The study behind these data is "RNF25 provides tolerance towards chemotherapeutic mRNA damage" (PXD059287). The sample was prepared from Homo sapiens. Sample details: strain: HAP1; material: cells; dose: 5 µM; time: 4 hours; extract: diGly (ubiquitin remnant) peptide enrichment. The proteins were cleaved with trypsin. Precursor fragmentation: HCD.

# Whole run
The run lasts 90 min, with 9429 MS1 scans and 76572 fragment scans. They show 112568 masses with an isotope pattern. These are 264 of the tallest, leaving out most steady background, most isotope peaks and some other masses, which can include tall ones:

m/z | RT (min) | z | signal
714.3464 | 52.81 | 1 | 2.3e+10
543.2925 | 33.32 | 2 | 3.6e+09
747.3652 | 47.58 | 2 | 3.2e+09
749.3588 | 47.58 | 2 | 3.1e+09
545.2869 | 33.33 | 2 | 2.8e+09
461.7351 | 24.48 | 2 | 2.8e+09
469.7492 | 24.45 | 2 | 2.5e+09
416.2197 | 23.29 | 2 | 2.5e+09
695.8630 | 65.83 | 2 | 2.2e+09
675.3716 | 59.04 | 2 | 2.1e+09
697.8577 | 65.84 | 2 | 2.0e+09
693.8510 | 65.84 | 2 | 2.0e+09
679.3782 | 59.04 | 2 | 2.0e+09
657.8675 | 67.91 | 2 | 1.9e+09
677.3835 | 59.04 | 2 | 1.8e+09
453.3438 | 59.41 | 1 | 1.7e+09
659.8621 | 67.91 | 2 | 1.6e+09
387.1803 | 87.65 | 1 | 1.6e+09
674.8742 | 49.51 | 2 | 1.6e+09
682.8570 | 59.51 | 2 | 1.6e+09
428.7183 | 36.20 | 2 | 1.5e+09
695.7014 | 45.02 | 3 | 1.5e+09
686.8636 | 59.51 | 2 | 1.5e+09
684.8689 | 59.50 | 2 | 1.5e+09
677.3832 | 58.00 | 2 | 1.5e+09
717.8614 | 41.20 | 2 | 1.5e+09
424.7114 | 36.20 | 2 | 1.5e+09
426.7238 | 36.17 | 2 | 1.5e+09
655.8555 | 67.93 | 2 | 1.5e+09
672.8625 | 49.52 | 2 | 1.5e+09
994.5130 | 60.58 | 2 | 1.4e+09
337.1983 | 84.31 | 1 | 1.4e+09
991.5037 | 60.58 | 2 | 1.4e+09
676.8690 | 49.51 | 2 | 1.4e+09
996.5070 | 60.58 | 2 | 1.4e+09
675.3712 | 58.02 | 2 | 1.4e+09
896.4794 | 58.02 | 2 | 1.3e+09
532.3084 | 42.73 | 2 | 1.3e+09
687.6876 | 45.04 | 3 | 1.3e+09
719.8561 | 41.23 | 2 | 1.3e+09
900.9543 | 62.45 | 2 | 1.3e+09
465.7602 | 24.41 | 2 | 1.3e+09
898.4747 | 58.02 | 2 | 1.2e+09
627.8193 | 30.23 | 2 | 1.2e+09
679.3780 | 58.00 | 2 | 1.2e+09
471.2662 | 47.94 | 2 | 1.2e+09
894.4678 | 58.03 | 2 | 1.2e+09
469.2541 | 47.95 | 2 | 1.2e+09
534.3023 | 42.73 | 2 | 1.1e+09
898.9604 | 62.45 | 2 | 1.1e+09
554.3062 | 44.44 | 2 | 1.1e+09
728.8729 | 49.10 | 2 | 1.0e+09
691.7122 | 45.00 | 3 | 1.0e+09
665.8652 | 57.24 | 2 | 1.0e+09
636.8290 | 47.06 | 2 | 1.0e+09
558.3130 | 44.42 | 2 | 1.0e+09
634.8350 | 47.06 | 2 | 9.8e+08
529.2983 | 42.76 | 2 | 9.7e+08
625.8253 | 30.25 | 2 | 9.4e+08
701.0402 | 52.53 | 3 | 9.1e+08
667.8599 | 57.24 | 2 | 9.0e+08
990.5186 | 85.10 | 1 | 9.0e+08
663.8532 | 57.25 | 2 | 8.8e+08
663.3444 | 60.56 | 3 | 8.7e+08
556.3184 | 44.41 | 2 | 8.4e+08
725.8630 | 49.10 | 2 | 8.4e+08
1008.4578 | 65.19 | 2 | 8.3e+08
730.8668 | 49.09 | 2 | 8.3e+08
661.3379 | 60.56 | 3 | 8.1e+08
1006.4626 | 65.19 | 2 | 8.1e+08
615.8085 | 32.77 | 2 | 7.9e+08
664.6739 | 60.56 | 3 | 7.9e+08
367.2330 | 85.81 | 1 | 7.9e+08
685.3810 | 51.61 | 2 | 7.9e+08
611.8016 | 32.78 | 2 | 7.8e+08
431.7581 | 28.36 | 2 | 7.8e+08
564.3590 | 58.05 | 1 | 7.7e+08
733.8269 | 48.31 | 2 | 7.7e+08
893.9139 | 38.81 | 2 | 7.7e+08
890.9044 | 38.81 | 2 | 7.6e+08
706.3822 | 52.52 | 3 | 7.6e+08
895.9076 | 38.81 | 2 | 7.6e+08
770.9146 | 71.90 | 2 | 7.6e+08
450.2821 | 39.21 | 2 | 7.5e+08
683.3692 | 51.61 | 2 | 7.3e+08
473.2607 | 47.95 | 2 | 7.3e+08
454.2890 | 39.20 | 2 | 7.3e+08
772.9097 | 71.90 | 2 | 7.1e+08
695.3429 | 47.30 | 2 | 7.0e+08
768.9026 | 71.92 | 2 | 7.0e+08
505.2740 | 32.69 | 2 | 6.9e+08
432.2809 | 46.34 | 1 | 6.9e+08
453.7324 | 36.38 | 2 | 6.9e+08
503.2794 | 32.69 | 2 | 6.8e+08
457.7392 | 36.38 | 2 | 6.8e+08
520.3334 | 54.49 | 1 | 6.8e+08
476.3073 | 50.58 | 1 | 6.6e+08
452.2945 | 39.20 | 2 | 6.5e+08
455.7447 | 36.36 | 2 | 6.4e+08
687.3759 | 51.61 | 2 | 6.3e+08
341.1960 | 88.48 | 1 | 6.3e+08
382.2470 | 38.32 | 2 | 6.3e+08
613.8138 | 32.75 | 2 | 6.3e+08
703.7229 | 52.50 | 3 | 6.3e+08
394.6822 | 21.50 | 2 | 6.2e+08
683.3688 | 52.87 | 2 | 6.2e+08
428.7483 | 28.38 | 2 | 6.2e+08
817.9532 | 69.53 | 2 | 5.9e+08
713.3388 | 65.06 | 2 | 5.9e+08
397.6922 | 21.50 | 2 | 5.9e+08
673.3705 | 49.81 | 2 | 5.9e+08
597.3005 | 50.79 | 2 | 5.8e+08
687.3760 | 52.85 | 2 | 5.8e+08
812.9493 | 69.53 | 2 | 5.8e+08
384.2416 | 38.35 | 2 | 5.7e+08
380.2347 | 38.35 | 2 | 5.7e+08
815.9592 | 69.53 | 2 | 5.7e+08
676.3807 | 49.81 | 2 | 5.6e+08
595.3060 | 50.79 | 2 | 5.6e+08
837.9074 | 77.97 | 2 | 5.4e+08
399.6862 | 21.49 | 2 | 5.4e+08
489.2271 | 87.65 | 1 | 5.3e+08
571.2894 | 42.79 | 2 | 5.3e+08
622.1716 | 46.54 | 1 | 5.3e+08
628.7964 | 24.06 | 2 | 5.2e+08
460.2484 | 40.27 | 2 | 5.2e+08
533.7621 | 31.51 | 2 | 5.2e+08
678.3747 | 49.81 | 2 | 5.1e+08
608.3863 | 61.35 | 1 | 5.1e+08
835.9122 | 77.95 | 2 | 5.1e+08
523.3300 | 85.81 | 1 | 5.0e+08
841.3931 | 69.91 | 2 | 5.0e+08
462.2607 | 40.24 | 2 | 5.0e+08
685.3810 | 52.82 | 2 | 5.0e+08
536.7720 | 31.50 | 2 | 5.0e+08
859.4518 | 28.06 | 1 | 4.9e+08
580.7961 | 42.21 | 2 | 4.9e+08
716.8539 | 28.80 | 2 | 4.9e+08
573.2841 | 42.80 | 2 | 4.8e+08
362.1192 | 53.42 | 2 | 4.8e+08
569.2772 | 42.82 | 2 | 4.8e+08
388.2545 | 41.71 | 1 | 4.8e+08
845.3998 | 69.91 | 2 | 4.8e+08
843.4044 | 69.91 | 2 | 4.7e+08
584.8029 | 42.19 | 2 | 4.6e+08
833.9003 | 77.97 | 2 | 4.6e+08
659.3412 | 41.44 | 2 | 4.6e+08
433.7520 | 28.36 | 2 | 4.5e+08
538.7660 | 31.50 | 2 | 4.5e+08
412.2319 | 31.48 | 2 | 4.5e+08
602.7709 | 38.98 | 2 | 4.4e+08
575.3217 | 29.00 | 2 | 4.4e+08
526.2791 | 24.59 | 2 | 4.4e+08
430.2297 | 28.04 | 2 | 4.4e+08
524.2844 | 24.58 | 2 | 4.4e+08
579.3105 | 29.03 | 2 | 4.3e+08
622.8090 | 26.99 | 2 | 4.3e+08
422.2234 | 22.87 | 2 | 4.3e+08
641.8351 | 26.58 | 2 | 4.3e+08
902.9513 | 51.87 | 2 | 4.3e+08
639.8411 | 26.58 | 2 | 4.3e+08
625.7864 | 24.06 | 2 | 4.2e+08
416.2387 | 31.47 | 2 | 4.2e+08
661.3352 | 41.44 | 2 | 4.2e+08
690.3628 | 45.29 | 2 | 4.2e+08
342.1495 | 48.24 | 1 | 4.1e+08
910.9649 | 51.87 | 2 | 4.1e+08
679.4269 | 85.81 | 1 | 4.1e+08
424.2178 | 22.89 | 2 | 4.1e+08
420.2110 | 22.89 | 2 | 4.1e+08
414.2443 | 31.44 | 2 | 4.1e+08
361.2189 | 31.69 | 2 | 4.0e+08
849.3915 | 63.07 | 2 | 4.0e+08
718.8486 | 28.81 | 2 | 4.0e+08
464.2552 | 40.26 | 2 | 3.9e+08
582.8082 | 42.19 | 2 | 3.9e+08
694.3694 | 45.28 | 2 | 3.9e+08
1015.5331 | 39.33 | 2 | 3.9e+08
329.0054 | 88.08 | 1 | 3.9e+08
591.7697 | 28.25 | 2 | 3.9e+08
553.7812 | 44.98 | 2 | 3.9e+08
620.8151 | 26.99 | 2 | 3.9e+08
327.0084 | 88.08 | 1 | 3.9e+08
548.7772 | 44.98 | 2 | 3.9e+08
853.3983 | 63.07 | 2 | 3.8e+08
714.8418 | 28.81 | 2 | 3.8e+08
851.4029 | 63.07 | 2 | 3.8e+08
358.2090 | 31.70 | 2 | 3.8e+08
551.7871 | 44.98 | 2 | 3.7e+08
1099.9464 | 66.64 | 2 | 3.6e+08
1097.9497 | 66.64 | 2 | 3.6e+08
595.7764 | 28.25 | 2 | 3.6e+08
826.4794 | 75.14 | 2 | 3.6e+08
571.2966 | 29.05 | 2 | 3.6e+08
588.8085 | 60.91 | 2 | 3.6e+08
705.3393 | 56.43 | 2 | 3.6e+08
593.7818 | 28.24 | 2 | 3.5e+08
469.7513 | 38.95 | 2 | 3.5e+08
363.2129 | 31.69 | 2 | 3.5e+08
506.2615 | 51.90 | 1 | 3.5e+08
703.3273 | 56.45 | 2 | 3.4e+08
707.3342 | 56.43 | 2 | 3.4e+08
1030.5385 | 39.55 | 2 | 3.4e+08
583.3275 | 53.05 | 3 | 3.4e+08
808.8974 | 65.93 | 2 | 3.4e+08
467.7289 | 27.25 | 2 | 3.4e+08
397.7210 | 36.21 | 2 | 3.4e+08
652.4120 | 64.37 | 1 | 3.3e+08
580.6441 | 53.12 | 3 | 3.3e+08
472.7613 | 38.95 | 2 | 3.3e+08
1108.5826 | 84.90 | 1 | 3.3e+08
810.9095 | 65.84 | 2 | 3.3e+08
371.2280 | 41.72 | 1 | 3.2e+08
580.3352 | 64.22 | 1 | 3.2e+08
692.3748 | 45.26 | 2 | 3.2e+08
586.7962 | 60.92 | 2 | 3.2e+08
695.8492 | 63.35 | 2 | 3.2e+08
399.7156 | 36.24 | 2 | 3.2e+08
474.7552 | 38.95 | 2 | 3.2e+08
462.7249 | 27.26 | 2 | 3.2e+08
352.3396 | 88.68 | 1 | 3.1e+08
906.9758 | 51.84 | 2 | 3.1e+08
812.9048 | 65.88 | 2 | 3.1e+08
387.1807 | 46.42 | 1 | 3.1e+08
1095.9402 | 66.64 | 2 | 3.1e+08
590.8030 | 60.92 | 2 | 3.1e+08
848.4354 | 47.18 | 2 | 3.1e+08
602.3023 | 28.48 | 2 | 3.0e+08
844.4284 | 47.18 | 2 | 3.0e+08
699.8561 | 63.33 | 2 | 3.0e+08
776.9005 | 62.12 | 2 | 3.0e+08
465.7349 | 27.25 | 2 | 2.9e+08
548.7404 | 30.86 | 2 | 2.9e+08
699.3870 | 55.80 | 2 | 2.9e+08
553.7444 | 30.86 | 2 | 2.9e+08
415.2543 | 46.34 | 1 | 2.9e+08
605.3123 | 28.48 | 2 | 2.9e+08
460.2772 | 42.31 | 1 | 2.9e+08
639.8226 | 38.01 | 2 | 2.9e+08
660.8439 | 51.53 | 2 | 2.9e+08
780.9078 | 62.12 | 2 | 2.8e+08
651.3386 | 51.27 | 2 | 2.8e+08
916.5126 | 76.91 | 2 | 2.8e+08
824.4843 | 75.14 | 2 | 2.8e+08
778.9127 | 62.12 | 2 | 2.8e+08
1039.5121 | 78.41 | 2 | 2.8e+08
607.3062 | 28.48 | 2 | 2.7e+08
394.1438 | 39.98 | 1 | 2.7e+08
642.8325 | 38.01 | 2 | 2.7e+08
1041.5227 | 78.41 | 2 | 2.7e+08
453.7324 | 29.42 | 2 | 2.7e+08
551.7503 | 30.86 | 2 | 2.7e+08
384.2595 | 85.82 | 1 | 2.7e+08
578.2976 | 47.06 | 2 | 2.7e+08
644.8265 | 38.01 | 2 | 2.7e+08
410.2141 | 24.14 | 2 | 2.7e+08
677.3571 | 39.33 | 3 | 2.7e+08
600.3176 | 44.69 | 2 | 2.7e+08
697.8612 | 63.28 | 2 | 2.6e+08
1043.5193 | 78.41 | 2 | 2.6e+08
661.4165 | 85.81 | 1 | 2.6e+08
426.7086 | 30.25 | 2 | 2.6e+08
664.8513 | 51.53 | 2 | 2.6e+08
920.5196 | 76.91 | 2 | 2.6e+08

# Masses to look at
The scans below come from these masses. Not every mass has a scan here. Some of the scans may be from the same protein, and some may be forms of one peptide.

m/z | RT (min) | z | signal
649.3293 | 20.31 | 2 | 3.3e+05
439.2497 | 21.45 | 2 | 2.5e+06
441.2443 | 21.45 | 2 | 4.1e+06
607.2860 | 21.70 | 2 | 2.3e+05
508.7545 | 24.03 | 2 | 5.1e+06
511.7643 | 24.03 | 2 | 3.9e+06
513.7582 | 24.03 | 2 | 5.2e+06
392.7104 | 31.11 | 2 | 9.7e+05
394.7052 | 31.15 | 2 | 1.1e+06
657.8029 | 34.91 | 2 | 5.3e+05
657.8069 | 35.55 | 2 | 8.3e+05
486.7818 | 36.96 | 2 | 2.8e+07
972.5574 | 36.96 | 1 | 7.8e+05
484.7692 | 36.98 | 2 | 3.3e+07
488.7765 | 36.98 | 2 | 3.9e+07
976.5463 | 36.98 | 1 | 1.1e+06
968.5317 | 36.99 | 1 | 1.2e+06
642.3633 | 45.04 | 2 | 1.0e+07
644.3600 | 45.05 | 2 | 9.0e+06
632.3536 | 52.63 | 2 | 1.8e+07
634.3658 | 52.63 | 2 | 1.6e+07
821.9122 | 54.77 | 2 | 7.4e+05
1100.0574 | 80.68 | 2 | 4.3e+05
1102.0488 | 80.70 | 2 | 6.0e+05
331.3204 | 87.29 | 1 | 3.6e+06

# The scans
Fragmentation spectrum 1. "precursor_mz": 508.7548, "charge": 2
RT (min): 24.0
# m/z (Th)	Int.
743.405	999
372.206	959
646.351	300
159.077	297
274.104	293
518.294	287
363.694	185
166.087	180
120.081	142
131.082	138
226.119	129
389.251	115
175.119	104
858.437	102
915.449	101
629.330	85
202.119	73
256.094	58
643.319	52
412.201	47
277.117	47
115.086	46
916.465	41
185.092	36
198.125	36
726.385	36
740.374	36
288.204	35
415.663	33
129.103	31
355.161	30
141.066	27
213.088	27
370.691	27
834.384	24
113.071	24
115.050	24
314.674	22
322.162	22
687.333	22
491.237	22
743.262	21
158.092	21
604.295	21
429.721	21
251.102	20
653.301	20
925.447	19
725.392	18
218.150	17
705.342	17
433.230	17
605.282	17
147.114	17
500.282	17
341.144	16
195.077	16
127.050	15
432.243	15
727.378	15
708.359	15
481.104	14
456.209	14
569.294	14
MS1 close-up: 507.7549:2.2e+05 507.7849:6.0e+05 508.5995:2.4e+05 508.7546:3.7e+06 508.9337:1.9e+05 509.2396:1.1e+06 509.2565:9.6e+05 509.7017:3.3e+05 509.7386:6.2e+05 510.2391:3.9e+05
Leading candidate: TGDPQETLR (99%)
Explained peaks: 175.12 y1 | 288.20 y2 | 389.25 y3 | 518.29 y4 | 646.35 y5 | 743.41 y6 | 372.21 y6++ | 858.44 y7 | 429.72 y7++ | 915.45 y8 | 159.08 b2 | 274.10 b3 | 158.09 y1-NH3 | 500.28 y4-H2O | 629.33 y5-NH3 | 314.67 y5-H2O++ | 725.39 y6-H2O | 726.39 y6-NH3 | 363.69 y6-NH3++ | 141.07 b2-H2O | 256.09 b3-H2O | 131.08 a2 | 185.09 internal-DP-CO | 198.13 internal-PQ-CO | 213.09 internal-DP | 226.12 internal-PQ | 341.14 internal-DPQ | 355.16 internal-PQE | 456.21 internal-PQET | 569.29 internal-PQETL

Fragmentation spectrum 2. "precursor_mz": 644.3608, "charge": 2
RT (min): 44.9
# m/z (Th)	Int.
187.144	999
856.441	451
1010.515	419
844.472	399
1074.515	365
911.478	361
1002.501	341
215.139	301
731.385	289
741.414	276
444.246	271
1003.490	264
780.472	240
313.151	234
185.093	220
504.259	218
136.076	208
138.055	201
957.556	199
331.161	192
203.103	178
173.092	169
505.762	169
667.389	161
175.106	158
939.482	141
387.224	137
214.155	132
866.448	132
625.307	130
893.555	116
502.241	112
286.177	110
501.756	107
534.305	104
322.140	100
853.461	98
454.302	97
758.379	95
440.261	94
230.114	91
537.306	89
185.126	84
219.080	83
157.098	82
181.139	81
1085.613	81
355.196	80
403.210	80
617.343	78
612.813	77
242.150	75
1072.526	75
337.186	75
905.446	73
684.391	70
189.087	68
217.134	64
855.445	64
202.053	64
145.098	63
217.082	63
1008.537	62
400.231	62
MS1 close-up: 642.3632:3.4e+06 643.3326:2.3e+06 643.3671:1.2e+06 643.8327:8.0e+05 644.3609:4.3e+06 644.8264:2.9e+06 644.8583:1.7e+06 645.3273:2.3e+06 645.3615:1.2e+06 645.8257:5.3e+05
Leading candidate: TTQIINITM(+15.99)TK(+8.01) (99%)
Explained peaks: 403.21 y3 | 504.26 y4 | 617.34 y5 | 731.39 y6 | 844.47 y7 | 957.56 y8 | 1085.61 y9 | 203.10 b2 | 331.16 b3 | 444.25 b4 | 440.26 y4-CH4SO | 667.39 y6-CH4SO | 780.47 y7-CH4SO | 893.56 y8-CH4SO | 534.31 y9-H2O++ | 185.09 b2-H2O | 313.15 b3-H2O | 175.11 a2 | 454.30 internal-IINI

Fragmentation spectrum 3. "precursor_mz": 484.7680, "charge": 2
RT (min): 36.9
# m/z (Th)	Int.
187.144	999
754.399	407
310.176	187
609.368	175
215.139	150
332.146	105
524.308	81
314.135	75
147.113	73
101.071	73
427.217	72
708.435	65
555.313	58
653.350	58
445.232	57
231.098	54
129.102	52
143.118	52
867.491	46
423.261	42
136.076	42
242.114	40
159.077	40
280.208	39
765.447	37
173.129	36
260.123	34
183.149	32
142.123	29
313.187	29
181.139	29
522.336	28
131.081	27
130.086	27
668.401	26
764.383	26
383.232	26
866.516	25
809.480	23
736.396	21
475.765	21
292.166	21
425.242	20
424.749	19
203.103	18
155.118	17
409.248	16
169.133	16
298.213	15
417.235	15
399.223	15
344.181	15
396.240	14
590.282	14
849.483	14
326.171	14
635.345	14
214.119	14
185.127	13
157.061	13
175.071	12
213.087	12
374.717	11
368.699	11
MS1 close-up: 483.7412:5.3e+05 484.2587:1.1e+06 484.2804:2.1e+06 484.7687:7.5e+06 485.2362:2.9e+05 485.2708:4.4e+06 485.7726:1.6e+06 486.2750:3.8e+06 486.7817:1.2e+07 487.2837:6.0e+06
Leading candidate: TLTETIYK (99%)
Explained peaks: 147.11 y1 | 310.18 y2 | 423.26 y3 | 524.31 y4 | 653.35 y5 | 754.40 y6 | 867.49 y7 | 215.14 b2 | 445.23 b4 | 129.10 y1-H2O | 130.09 y1-NH3 | 292.17 y2-H2O | 635.35 y5-H2O | 736.40 y6-H2O | 368.70 y6-H2O++ | 425.24 y7-H2O++ | 427.22 b4-H2O | 187.14 a2 | 417.24 a4 | 475.77 p-H2O++ | 203.10 internal-TE-CO | 213.09 internal-TE-H2O | 231.10 internal-TE | 314.14 internal-TET-H2O | 326.17 internal-LTE-H2O | 332.15 internal-TET | 344.18 internal-LTE | 136.08 imm(Y)

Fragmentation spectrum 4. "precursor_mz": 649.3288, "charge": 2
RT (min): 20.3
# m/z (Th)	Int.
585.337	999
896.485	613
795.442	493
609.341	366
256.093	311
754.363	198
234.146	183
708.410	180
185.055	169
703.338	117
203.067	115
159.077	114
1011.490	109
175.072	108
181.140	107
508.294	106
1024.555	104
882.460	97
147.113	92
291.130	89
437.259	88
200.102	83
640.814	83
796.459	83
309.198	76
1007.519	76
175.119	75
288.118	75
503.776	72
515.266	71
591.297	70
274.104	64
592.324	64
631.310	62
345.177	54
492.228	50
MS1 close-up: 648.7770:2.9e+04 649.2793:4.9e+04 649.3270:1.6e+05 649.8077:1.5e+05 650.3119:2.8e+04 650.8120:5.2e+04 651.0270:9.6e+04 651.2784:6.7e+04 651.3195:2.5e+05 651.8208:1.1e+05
Leading candidate: DSAQTSVTQAQR(+6.02) (99%)
Explained peaks: 181.14 y1 | 309.20 y2 | 508.29 y4 | 609.34 y5 | 708.41 y6 | 795.44 y7 | 896.49 y8 | 1024.56 y9 | 203.07 b2 | 274.10 b3 | 1007.52 y9-NH3 | 503.78 y9-H2O++ | 185.06 b2-H2O | 256.09 b3-H2O | 175.07 a2 | 640.81 p-NH3++ | 159.08 internal-SA | 200.10 internal-AQ

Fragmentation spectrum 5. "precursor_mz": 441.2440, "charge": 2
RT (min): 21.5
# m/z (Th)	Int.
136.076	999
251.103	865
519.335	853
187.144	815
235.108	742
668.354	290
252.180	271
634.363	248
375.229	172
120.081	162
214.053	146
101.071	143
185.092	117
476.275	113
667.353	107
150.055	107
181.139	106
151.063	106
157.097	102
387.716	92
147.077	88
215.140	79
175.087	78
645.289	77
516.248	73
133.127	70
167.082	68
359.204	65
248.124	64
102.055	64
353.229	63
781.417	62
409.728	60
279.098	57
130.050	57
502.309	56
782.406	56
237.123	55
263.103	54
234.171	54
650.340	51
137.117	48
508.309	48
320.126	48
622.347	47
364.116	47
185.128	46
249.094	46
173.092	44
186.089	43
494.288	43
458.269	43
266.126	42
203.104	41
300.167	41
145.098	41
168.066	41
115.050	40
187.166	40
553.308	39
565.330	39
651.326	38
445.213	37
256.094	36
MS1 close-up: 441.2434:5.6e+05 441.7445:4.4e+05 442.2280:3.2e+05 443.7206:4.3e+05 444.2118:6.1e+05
Leading candidate: TLNAETPK(+8.01) (45%)
Explained peaks: 252.18 y2 | 353.23 y3 | 553.31 y5 | 667.35 y6 | 215.14 b2 | 137.12 y1-H2O | 234.17 y2-H2O | 187.14 a2 | 102.06 imm(E)

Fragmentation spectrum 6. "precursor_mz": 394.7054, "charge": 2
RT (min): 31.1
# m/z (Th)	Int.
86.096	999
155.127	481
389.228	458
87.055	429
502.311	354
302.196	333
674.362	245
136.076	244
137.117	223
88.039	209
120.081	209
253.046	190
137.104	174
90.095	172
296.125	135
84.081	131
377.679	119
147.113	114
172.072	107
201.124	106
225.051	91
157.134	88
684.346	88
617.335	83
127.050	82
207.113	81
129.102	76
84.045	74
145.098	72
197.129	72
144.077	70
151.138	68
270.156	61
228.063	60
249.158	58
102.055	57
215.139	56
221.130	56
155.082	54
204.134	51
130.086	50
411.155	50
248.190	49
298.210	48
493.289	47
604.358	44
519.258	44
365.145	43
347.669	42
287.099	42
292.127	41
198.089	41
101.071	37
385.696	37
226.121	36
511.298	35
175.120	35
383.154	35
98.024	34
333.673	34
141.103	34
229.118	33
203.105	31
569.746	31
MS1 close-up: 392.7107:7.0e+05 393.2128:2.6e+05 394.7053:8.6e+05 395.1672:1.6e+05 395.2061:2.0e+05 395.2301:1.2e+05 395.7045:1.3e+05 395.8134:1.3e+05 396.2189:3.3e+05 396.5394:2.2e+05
Leading candidate: NGDLSFK(+8.01) (99%)
Explained peaks: 155.13 y1 | 302.20 y2 | 389.23 y3 | 502.31 y4 | 617.34 y5 | 674.36 y6 | 172.07 b2 | 287.10 b3 | 137.12 y1-H2O | 383.15 b4-NH3 | 87.06 a1 | 144.08 a2 | 385.70 p-H2O++ | 201.12 internal-LS | 229.12 internal-DL | 86.10 imm(L/I) | 88.04 imm(D) | 120.08 imm(F)

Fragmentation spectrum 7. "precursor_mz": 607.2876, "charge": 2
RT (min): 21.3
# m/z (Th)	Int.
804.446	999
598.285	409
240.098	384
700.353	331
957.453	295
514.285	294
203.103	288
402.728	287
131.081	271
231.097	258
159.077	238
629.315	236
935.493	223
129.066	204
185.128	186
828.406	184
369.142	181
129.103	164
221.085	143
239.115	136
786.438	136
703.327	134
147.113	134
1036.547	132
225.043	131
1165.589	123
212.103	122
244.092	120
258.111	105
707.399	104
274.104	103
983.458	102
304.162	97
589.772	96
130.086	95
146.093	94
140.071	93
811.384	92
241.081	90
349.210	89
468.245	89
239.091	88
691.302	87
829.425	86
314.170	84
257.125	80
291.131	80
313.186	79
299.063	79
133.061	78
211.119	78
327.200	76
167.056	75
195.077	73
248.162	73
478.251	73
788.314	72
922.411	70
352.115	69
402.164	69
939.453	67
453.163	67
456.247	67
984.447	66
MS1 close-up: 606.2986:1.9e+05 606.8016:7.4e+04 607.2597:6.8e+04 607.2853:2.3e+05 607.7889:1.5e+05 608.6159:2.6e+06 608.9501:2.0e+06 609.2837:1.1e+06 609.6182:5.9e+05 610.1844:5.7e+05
Leading candidate: QQEQADSLER(+10.01) (99%)
Explained peaks: 185.13 y1 | 314.17 y2 | 514.29 y4 | 629.32 y5 | 700.35 y6 | 828.41 y7 | 957.45 y8 | 257.13 b2 | 811.38 y7-NH3 | 939.45 y8-H2O | 239.12 b2-H2O | 240.10 b2-NH3 | 369.14 b3-NH3 | 598.29 p-H2O++ | 274.10 internal-ADS | 402.16 internal-QADS

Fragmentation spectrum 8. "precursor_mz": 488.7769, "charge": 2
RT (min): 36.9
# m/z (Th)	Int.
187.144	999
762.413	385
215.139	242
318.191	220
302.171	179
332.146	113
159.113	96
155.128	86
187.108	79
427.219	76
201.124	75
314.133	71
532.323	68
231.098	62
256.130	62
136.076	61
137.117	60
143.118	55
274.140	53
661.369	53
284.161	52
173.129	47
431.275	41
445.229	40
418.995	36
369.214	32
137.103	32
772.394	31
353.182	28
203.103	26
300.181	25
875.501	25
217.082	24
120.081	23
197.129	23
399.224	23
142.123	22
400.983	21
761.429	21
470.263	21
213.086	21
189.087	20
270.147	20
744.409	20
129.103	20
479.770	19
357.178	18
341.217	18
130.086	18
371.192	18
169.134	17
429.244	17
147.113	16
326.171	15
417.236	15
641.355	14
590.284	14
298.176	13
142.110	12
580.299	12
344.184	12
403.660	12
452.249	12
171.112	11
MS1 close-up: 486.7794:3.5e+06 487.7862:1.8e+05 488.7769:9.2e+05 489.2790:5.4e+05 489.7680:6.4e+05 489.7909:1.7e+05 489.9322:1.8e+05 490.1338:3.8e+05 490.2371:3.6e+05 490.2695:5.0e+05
Relative to scan 3, this peptide measures about 8.02 Da heavier. The peaks in common include that scan's b2 and b4. Moved by the same mass: scan 3's y1 to 155.13, y2 to 318.19, y3 to 431.28, y4 to 532.32, y5 to 661.37.
Leading candidate: TLTETIYK(+8.01) (99%)
Explained peaks: 155.13 y1 | 318.19 y2 | 431.28 y3 | 532.32 y4 | 661.37 y5 | 762.41 y6 | 875.50 y7 | 215.14 b2 | 445.23 b4 | 137.12 y1-H2O | 300.18 y2-H2O | 744.41 y6-H2O | 429.24 y7-H2O++ | 197.13 b2-H2O | 298.18 b3-H2O | 427.22 b4-H2O | 641.36 b6-H2O | 187.14 a2 | 417.24 a4 | 479.77 p-H2O++ | 203.10 internal-TE-CO | 213.09 internal-TE-H2O | 231.10 internal-TE | 314.13 internal-TET-H2O | 326.17 internal-LTE-H2O | 332.15 internal-TET | 344.18 internal-LTE | 136.08 imm(Y)

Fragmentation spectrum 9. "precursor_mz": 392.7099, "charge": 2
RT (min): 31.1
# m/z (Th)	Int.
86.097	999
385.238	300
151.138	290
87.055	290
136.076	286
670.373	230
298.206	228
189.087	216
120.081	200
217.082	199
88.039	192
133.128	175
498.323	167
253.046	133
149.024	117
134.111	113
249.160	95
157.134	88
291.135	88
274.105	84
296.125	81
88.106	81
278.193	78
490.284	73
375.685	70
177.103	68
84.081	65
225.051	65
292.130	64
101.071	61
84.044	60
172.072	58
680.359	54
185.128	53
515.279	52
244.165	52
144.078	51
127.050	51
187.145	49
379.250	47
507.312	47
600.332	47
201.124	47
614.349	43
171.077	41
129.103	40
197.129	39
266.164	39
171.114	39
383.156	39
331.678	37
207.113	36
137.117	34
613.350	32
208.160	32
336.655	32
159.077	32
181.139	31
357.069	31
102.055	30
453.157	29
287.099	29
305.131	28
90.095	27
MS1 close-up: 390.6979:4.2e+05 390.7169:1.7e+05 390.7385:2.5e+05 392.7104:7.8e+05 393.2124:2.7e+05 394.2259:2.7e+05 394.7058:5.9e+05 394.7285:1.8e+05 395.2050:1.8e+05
Relative to scan 6, the neutral mass is about 3.99 Da lighter. Shared peaks include scan 6's b2 and b3. Shifted by that mass: that scan's y1 to 151.14, y2 to 298.21, y3 to 385.24, y4 to 498.32, y5 to 613.35.
Leading candidate: NGDLSFK(+4.03) (99%)
Explained peaks: 151.14 y1 | 298.21 y2 | 385.24 y3 | 498.32 y4 | 613.35 y5 | 670.37 y6 | 172.07 b2 | 287.10 b3 | 133.13 y1-H2O | 134.11 y1-NH3 | 383.16 b4-NH3 | 87.06 a1 | 144.08 a2 | 201.12 internal-LS | 86.10 imm(L/I) | 88.04 imm(D) | 120.08 imm(F)

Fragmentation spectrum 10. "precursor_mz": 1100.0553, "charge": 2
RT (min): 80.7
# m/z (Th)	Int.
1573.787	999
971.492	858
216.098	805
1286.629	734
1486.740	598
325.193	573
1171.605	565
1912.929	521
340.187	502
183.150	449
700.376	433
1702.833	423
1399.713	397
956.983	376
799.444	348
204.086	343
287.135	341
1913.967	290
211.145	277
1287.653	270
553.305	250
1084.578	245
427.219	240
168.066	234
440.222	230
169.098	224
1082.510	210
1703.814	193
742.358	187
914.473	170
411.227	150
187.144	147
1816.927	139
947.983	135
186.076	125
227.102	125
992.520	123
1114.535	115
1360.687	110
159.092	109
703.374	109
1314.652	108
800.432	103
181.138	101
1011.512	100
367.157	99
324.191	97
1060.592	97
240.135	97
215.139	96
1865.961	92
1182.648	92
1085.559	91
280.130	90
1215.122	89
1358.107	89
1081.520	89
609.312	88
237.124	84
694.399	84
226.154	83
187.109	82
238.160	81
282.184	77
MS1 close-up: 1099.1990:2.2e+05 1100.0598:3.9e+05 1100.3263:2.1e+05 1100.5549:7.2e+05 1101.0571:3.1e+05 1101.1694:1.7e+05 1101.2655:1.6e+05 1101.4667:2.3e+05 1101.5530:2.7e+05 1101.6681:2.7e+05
Leading candidate: SQAPLESSLDSLGDVFLDSGR(+6.02) (99%)
Explained peaks: 181.14 y1 | 238.16 y2 | 325.19 y3 | 440.22 y4 | 553.31 y5 | 700.38 y6 | 799.44 y7 | 914.47 y8 | 971.49 y9 | 1084.58 y10 | 1171.61 y11 | 1286.63 y12 | 1399.71 y13 | 1486.74 y14 | 1573.79 y15 | 1702.83 y16 | 1912.93 y18 | 956.98 y18++ | 992.52 y19++ | 216.10 b2 | 287.14 b3 | 947.98 y18-H2O++ | 367.16 b4-NH3 | 169.10 internal-AP | 183.15 internal-PL-CO | 211.15 internal-PL | 282.18 internal-APL | 340.19 internal-PLE | 411.23 internal-APLE | 427.22 internal-PLES

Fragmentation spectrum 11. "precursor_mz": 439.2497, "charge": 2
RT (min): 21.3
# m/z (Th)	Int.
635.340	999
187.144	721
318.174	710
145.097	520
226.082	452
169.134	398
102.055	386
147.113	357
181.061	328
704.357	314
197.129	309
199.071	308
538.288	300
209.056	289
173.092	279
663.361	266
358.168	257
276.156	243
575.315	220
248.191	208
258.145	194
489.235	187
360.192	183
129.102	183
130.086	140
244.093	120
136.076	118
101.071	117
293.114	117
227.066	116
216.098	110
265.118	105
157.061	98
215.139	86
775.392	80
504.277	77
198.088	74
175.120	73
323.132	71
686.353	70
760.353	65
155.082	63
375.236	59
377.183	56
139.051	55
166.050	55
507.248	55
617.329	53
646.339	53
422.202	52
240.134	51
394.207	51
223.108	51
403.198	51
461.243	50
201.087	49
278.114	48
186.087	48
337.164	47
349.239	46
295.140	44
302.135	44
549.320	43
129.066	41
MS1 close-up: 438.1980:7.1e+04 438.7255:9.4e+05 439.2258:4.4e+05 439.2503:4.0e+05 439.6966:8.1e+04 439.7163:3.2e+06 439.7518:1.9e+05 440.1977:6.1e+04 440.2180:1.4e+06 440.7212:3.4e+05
Leading candidate: TLNAETPK(+4.03) (50%)
Explained peaks: 248.19 y2 | 349.24 y3 | 549.32 y5 | 663.36 y6 | 215.14 b2 | 646.34 y6-NH3 | 197.13 b2-H2O | 187.14 a2 | 102.06 imm(E)

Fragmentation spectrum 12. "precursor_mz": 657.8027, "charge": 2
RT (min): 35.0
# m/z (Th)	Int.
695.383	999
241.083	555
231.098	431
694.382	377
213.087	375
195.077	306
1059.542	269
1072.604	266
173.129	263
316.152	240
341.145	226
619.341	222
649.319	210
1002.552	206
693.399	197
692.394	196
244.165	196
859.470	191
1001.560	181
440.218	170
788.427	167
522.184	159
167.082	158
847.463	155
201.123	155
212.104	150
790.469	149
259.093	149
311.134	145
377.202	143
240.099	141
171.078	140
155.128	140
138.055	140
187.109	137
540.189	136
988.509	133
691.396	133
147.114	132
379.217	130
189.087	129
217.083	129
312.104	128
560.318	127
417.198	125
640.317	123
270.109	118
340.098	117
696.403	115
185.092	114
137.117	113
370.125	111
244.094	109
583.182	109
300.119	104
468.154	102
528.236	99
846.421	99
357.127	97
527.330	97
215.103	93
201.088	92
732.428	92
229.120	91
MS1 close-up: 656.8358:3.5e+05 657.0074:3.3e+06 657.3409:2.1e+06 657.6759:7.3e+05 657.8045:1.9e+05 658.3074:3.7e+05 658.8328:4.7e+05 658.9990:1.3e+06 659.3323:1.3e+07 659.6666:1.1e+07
Leading candidate: [-17.0265]-QC[+125.0477]QDLK[+114.0429]TEK (90%)
Explained peaks: 147.11 y1 | 377.20 y3 | 619.34 y4 | 732.43 y5 | 847.46 y6 | 340.10 b2 | 468.15 b3 | 583.18 b4 | 312.10 a2

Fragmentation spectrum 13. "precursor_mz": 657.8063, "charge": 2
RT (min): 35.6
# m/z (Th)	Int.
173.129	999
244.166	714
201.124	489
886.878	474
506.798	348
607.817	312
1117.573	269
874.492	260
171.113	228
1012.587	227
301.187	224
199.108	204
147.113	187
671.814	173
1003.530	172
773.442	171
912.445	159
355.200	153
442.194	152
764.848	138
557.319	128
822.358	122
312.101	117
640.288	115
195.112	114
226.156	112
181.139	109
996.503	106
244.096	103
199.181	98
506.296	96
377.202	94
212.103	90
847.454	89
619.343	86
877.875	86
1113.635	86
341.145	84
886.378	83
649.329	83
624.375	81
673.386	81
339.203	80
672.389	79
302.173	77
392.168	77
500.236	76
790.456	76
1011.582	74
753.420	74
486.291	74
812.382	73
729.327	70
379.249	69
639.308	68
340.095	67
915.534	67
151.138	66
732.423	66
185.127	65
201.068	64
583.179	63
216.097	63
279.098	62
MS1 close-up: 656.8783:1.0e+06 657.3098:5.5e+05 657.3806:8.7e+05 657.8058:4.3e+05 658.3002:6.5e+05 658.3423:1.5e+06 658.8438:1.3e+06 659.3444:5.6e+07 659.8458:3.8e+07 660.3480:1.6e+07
Same precursor as scan 12. The peaks in common include that scan's b2, b4, y1, y3, y4, y5 and y6.
Leading candidate: [-17.0265]-QC[+125.0477]QDLK[+114.0429]TEK (90%)
Explained peaks: 147.11 y1 | 377.20 y3 | 619.34 y4 | 732.42 y5 | 847.45 y6 | 340.10 b2 | 583.18 b4 | 312.10 a2

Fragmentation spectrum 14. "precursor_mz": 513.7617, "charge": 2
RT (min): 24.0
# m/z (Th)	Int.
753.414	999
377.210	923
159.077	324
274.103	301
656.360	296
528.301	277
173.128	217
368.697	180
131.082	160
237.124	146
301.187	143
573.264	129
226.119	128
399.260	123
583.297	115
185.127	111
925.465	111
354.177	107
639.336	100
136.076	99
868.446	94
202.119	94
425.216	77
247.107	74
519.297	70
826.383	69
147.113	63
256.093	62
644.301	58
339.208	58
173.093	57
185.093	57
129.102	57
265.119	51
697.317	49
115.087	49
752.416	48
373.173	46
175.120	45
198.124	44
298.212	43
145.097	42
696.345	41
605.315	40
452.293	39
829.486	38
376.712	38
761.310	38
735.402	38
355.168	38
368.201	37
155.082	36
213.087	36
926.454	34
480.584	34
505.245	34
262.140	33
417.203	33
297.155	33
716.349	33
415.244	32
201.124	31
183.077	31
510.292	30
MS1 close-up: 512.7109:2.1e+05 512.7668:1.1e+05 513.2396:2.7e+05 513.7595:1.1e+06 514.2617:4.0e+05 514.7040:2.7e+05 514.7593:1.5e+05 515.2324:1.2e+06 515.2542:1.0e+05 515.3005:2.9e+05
Against scan 1, the neutral mass is about 10.01 Da heavier. The peaks in common include scan 1's b2 and b3. Shifted by that mass: that scan's y1 to 185.13, y2 to 298.21, y3 to 399.26, y4 to 528.30, y5 to 656.36.
Leading candidate: TGDPQETLR(+10.01) (99%)
Explained peaks: 185.13 y1 | 298.21 y2 | 399.26 y3 | 528.30 y4 | 656.36 y5 | 753.41 y6 | 377.21 y6++ | 868.45 y7 | 925.47 y8 | 159.08 b2 | 274.10 b3 | 510.29 y4-H2O | 639.34 y5-NH3 | 735.40 y6-H2O | 368.20 y6-H2O++ | 368.70 y6-NH3++ | 256.09 b3-H2O | 131.08 a2 | 505.25 p-NH3++ | 185.09 internal-DP-CO | 198.12 internal-PQ-CO | 213.09 internal-DP | 226.12 internal-PQ

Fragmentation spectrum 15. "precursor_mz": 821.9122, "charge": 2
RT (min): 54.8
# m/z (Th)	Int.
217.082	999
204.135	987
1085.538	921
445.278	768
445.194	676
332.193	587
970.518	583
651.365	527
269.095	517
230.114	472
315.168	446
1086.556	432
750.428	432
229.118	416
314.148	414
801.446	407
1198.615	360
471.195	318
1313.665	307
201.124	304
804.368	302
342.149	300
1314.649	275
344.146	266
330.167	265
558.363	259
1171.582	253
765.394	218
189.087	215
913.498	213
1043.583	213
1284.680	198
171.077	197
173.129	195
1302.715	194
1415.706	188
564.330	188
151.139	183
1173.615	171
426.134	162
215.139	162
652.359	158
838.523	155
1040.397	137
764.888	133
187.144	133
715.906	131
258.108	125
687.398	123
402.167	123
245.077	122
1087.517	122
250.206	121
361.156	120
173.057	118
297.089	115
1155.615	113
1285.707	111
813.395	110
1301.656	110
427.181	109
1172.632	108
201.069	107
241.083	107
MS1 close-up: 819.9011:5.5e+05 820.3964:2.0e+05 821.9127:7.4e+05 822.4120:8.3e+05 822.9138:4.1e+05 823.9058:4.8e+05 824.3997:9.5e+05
Leading candidate: C[+125.0477]LEEK[+114.0429]NEILQGK (90%)
Explained peaks: 204.14 y2 | 332.19 y3 | 445.28 y4 | 558.36 y5 | 687.40 y6 | 801.45 y7 | 1043.58 y8 | 1172.63 y9 | 1301.66 y10 | 342.15 b2 | 471.20 b3 | 315.17 y3-NH3 | 1155.62 y9-NH3 | 201.07 a1 | 314.15 a2 | 813.40 p-NH3++

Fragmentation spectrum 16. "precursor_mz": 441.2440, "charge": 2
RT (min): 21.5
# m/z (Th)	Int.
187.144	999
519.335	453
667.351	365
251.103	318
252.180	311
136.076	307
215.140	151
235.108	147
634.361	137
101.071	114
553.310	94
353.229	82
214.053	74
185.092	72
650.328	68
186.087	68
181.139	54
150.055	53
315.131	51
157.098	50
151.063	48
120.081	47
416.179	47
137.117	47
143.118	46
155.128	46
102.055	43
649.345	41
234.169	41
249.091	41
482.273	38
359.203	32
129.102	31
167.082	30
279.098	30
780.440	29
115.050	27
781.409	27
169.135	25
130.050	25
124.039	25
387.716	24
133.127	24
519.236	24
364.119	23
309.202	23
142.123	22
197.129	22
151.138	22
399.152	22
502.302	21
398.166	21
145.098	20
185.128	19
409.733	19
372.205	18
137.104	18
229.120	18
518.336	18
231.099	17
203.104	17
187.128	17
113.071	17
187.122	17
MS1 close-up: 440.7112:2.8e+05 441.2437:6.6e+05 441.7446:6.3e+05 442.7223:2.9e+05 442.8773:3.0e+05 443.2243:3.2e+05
Leading candidate: TLNAETPK(+8.01) (99%)
Explained peaks: 155.13 y1 | 252.18 y2 | 353.23 y3 | 482.27 y4 | 553.31 y5 | 667.35 y6 | 780.44 y7 | 215.14 b2 | 137.12 y1-H2O | 234.17 y2-H2O | 649.35 y6-H2O | 650.33 y6-NH3 | 197.13 b2-H2O | 187.14 a2 | 186.09 internal-NA | 203.10 internal-ET-CO | 231.10 internal-ET | 315.13 internal-NAE | 416.18 internal-NAET | 102.06 imm(E)

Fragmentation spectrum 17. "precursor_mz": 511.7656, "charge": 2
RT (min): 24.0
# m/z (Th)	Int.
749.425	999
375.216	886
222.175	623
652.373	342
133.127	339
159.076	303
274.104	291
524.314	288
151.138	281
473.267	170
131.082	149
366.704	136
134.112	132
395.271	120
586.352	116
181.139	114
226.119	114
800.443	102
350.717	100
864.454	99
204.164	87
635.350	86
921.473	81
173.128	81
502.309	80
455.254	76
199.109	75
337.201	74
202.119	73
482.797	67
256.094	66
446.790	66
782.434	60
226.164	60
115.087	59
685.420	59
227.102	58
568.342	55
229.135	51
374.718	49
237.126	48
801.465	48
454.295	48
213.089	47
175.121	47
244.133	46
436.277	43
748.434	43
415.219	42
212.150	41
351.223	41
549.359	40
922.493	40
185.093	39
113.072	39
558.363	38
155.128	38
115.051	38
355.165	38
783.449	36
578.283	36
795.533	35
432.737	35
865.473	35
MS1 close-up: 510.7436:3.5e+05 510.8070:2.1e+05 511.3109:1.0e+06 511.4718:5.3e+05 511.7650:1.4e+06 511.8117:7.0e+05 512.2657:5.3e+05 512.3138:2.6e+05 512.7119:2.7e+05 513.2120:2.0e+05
Relative to scan 1, the neutral mass is about 6.02 Da heavier. Recurring here: scan 1's b2 and b3. Moved by the same mass: that scan's y1 to 181.14, y3 to 395.27, y4 to 524.31, y5 to 652.37, y6 to 749.43.
Leading candidate: TGDPQETLR(+6.02) (99%)
Explained peaks: 181.14 y1 | 395.27 y3 | 524.31 y4 | 652.37 y5 | 749.43 y6 | 375.22 y6++ | 864.45 y7 | 921.47 y8 | 159.08 b2 | 274.10 b3 | 635.35 y5-NH3 | 366.70 y6-NH3++ | 256.09 b3-H2O | 131.08 a2 | 185.09 internal-DP-CO | 213.09 internal-DP | 226.12 internal-PQ

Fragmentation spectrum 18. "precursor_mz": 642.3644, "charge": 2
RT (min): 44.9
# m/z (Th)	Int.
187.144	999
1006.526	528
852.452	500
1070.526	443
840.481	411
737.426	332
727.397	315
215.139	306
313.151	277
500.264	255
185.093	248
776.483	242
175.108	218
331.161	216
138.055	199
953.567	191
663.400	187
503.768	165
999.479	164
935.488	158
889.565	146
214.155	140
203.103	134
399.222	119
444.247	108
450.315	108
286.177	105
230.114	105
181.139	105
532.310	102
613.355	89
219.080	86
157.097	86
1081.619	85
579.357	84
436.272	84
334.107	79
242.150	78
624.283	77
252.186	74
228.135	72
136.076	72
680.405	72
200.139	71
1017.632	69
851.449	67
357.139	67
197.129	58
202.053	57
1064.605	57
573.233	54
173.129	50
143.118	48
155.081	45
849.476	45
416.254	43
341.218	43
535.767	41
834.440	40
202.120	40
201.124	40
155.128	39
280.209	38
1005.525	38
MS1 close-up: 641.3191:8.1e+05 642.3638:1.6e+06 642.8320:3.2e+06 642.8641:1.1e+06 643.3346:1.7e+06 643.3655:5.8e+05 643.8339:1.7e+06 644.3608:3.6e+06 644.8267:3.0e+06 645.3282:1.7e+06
Against scan 2, this peptide measures about 3.99 Da lighter. Recurring here: scan 2's b2, b3 and b4. Shifted by that mass: scan 2's y3 to 399.22, y4 to 500.26, y5 to 613.36, y6 to 727.40, y7 to 840.48.
Leading candidate: TTQIINITM(+15.99)TK(+4.03) (99%)
Explained peaks: 252.19 y2 | 399.22 y3 | 500.26 y4 | 613.36 y5 | 727.40 y6 | 840.48 y7 | 953.57 y8 | 1081.62 y9 | 203.10 b2 | 331.16 b3 | 444.25 b4 | 436.27 y4-CH4SO | 663.40 y6-CH4SO | 776.48 y7-CH4SO | 889.57 y8-CH4SO | 1017.63 y9-CH4SO | 1064.61 y9-NH3 | 532.31 y9-H2O++ | 185.09 b2-H2O | 313.15 b3-H2O | 175.11 a2 | 416.25 a4 | 341.22 internal-IIN

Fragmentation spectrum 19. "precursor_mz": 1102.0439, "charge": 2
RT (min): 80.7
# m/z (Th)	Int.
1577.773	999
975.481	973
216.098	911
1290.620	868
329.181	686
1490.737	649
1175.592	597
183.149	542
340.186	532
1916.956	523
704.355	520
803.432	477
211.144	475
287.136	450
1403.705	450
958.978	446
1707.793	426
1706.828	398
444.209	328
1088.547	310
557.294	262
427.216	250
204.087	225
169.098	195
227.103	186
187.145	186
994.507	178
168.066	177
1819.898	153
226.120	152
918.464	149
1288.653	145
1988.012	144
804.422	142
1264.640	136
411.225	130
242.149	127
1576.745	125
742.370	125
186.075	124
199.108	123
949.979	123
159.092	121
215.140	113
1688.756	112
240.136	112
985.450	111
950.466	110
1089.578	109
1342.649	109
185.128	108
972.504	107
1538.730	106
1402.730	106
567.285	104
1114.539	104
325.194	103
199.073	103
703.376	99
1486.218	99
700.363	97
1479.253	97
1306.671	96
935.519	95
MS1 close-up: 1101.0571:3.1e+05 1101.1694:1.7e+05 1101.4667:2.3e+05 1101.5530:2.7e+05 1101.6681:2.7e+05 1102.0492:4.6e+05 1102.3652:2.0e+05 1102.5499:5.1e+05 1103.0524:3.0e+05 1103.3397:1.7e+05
Compared with scan 10, the neutral mass is about 3.98 Da heavier. The peaks in common include scan 10's b2 and b3. Moved by the same mass: that scan's y4 to 444.21, y5 to 557.29, y6 to 704.36, y7 to 803.43, y8 to 918.46.
Leading candidate: SQAPLESSLDSLGDVFLDSGR(+10.01) (99%)
Explained peaks: 185.13 y1 | 242.15 y2 | 329.18 y3 | 444.21 y4 | 557.29 y5 | 704.36 y6 | 803.43 y7 | 918.46 y8 | 975.48 y9 | 1175.59 y11 | 1290.62 y12 | 1403.71 y13 | 1490.74 y14 | 1577.77 y15 | 1706.83 y16 | 1819.90 y17 | 1916.96 y18 | 958.98 y18++ | 1988.01 y19 | 994.51 y19++ | 216.10 b2 | 287.14 b3 | 949.98 y18-H2O++ | 950.47 y18-NH3++ | 199.07 b2-NH3 | 169.10 internal-AP | 183.15 internal-PL-CO | 211.14 internal-PL | 340.19 internal-PLE | 411.23 internal-APLE

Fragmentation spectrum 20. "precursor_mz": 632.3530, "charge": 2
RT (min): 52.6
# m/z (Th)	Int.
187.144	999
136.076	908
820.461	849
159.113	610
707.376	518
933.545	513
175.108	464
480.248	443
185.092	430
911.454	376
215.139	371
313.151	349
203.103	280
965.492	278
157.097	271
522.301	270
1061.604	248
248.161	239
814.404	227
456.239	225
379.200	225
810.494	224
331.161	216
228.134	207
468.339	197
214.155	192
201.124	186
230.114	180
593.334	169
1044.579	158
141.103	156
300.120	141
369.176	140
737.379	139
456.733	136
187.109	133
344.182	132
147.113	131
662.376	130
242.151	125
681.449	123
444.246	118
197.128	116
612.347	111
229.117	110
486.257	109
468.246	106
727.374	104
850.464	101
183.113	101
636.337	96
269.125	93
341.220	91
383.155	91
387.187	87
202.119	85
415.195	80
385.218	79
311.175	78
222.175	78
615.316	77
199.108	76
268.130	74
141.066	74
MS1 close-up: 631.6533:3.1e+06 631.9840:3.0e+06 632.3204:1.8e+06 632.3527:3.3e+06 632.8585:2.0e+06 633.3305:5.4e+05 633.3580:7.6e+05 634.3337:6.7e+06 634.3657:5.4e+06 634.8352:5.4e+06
Relative to scan 18, the neutral mass is about 20.02 Da lighter. Shared peaks include that scan's b2, b3 and b4. Moved by the same mass: scan 18's y3 to 379.20, y4 to 480.25, y5 to 593.33, y6 to 707.38, y7 to 820.46.
Leading candidate: TTQIINITMTK (99%)
Explained peaks: 147.11 y1 | 248.16 y2 | 379.20 y3 | 480.25 y4 | 593.33 y5 | 707.38 y6 | 820.46 y7 | 933.55 y8 | 1061.60 y9 | 203.10 b2 | 331.16 b3 | 444.25 b4 | 1044.58 y9-NH3 | 522.30 y9-H2O++ | 185.09 b2-H2O | 313.15 b3-H2O | 175.11 a2 | 341.22 internal-IIN

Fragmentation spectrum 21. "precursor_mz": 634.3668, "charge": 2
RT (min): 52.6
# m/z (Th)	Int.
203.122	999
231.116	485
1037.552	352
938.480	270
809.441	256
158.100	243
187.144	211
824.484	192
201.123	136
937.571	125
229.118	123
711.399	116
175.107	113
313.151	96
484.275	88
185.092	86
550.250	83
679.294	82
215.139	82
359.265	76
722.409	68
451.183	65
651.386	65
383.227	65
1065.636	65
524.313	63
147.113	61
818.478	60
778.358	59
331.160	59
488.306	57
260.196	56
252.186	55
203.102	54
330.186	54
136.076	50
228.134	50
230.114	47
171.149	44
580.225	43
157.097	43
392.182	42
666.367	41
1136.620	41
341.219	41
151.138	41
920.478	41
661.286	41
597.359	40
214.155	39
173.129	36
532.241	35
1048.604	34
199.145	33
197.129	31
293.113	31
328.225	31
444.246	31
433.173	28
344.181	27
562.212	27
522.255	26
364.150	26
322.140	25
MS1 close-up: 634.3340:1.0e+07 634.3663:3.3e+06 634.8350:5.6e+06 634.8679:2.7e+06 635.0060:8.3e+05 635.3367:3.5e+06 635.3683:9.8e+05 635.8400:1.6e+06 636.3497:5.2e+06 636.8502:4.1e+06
Against scan 20, this peptide measures about 4.03 Da heavier. Recurring here: that scan's b2, b3 and b4. Shifted by that mass: that scan's y1 to 151.14, y2 to 252.19, y3 to 383.23, y4 to 484.28, y5 to 597.36.
Leading candidate: TTQIINITMTK(+4.03) (99%)
Explained peaks: 151.14 y1 | 252.19 y2 | 383.23 y3 | 484.28 y4 | 597.36 y5 | 711.40 y6 | 824.48 y7 | 937.57 y8 | 1065.64 y9 | 203.10 b2 | 331.16 b3 | 444.25 b4 | 1048.60 y9-NH3 | 524.31 y9-H2O++ | 185.09 b2-H2O | 313.15 b3-H2O | 175.11 a2 | 341.22 internal-IIN

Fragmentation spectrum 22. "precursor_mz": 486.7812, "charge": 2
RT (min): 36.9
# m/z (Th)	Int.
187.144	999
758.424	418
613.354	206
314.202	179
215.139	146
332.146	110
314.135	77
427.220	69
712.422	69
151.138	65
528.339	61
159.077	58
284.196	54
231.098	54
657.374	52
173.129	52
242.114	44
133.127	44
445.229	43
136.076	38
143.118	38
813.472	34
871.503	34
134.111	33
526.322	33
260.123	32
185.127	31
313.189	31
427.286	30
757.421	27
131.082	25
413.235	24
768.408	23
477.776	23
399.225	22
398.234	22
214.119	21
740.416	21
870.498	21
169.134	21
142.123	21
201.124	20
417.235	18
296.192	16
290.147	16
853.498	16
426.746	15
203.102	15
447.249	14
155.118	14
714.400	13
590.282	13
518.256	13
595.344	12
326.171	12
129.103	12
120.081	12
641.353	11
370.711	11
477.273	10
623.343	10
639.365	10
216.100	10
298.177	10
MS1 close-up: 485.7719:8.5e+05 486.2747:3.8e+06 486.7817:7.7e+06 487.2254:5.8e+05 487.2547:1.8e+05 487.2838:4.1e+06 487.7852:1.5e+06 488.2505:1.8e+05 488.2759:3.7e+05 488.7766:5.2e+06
Against scan 3, this peptide measures about 4.03 Da heavier. The peaks in common include that scan's b2 and b4. Moved by the same mass: that scan's y1 to 151.14, y2 to 314.20, y3 to 427.29, y5 to 657.37, y6 to 758.42.
Leading candidate: TLTETIYK(+4.03) (99%)
Explained peaks: 151.14 y1 | 314.20 y2 | 427.29 y3 | 657.37 y5 | 758.42 y6 | 871.50 y7 | 215.14 b2 | 445.23 b4 | 133.13 y1-H2O | 134.11 y1-NH3 | 296.19 y2-H2O | 639.37 y5-H2O | 740.42 y6-H2O | 370.71 y6-H2O++ | 853.50 y7-H2O | 298.18 b3-H2O | 427.22 b4-H2O | 641.35 b6-H2O | 187.14 a2 | 417.24 a4 | 477.78 p-H2O++ | 203.10 internal-TE-CO | 231.10 internal-TE | 314.14 internal-TET-H2O | 332.15 internal-TET | 136.08 imm(Y)

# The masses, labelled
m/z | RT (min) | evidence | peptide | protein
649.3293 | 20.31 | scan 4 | DSAQTSVTQAQR(+6.02) | NUMA1
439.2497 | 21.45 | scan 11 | TLNAETPK(+4.03) (only a guess) | MEPCE, if the peptide is right
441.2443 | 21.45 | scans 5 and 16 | TLNAETPK(+8.01) | MEPCE
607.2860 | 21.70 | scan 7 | QQEQADSLER(+10.01) | NUMA1
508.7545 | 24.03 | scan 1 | TGDPQETLR | NUMA1
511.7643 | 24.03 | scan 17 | TGDPQETLR(+6.02) | NUMA1
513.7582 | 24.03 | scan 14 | TGDPQETLR(+10.01) | NUMA1
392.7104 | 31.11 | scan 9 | NGDLSFK(+4.03) | NUMA1 (or a close relative)
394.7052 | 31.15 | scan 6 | NGDLSFK(+8.01) | NUMA1 (or a close relative)
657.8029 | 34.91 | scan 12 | [-17.0265]-QC[+125.0477]QDLK[+114.0429]TEK | NUMA1
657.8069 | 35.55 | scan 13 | [-17.0265]-QC[+125.0477]QDLK[+114.0429]TEK | NUMA1
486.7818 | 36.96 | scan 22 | TLTETIYK(+4.03) | MEPCE
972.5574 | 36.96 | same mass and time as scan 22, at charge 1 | TLTETIYK(+4.03) | MEPCE
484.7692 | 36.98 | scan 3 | TLTETIYK | MEPCE
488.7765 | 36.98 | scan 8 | TLTETIYK(+8.01) | MEPCE
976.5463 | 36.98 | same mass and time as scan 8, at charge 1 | TLTETIYK(+8.01) | MEPCE
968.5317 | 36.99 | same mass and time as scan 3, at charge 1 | TLTETIYK | MEPCE
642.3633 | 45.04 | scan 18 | TTQIINITM(+15.99)TK(+4.03) | NUMA1
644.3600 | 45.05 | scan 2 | TTQIINITM(+15.99)TK(+8.01) | NUMA1
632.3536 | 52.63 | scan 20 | TTQIINITMTK | NUMA1
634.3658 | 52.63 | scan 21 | TTQIINITMTK(+4.03) | NUMA1
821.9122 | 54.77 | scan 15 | C[+125.0477]LEEK[+114.0429]NEILQGK | NUMA1
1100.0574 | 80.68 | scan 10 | SQAPLESSLDSLGDVFLDSGR(+6.02) | NUMA1
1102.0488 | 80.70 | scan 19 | SQAPLESSLDSLGDVFLDSGR(+10.01) | NUMA1
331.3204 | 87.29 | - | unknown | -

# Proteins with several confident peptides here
- Scans 1, 2, 4, 6, 7, 9, 10, 12, 13, 14, 15, 17, 18, 19, 20 and 21: 8 peptides of Nuclear mitotic apparatus protein 1 (NUMA1, Q14980). These scans cover residues 298-306, 320-326, 375-386, 632-643, 1139-1148, 1782-1802, 1811-1821 and 1958-1966 of its 2115 residues. 1 of the peptides could also come from a close relative.
- Scans 3, 8, 16 and 22: 2 peptides of 7SK snRNA methylphosphate capping enzyme (MEPCE, Q7L2J0). These scans cover residues 208-215 and 628-635 of its 689 residues. Scans 5 and 11 may belong here too.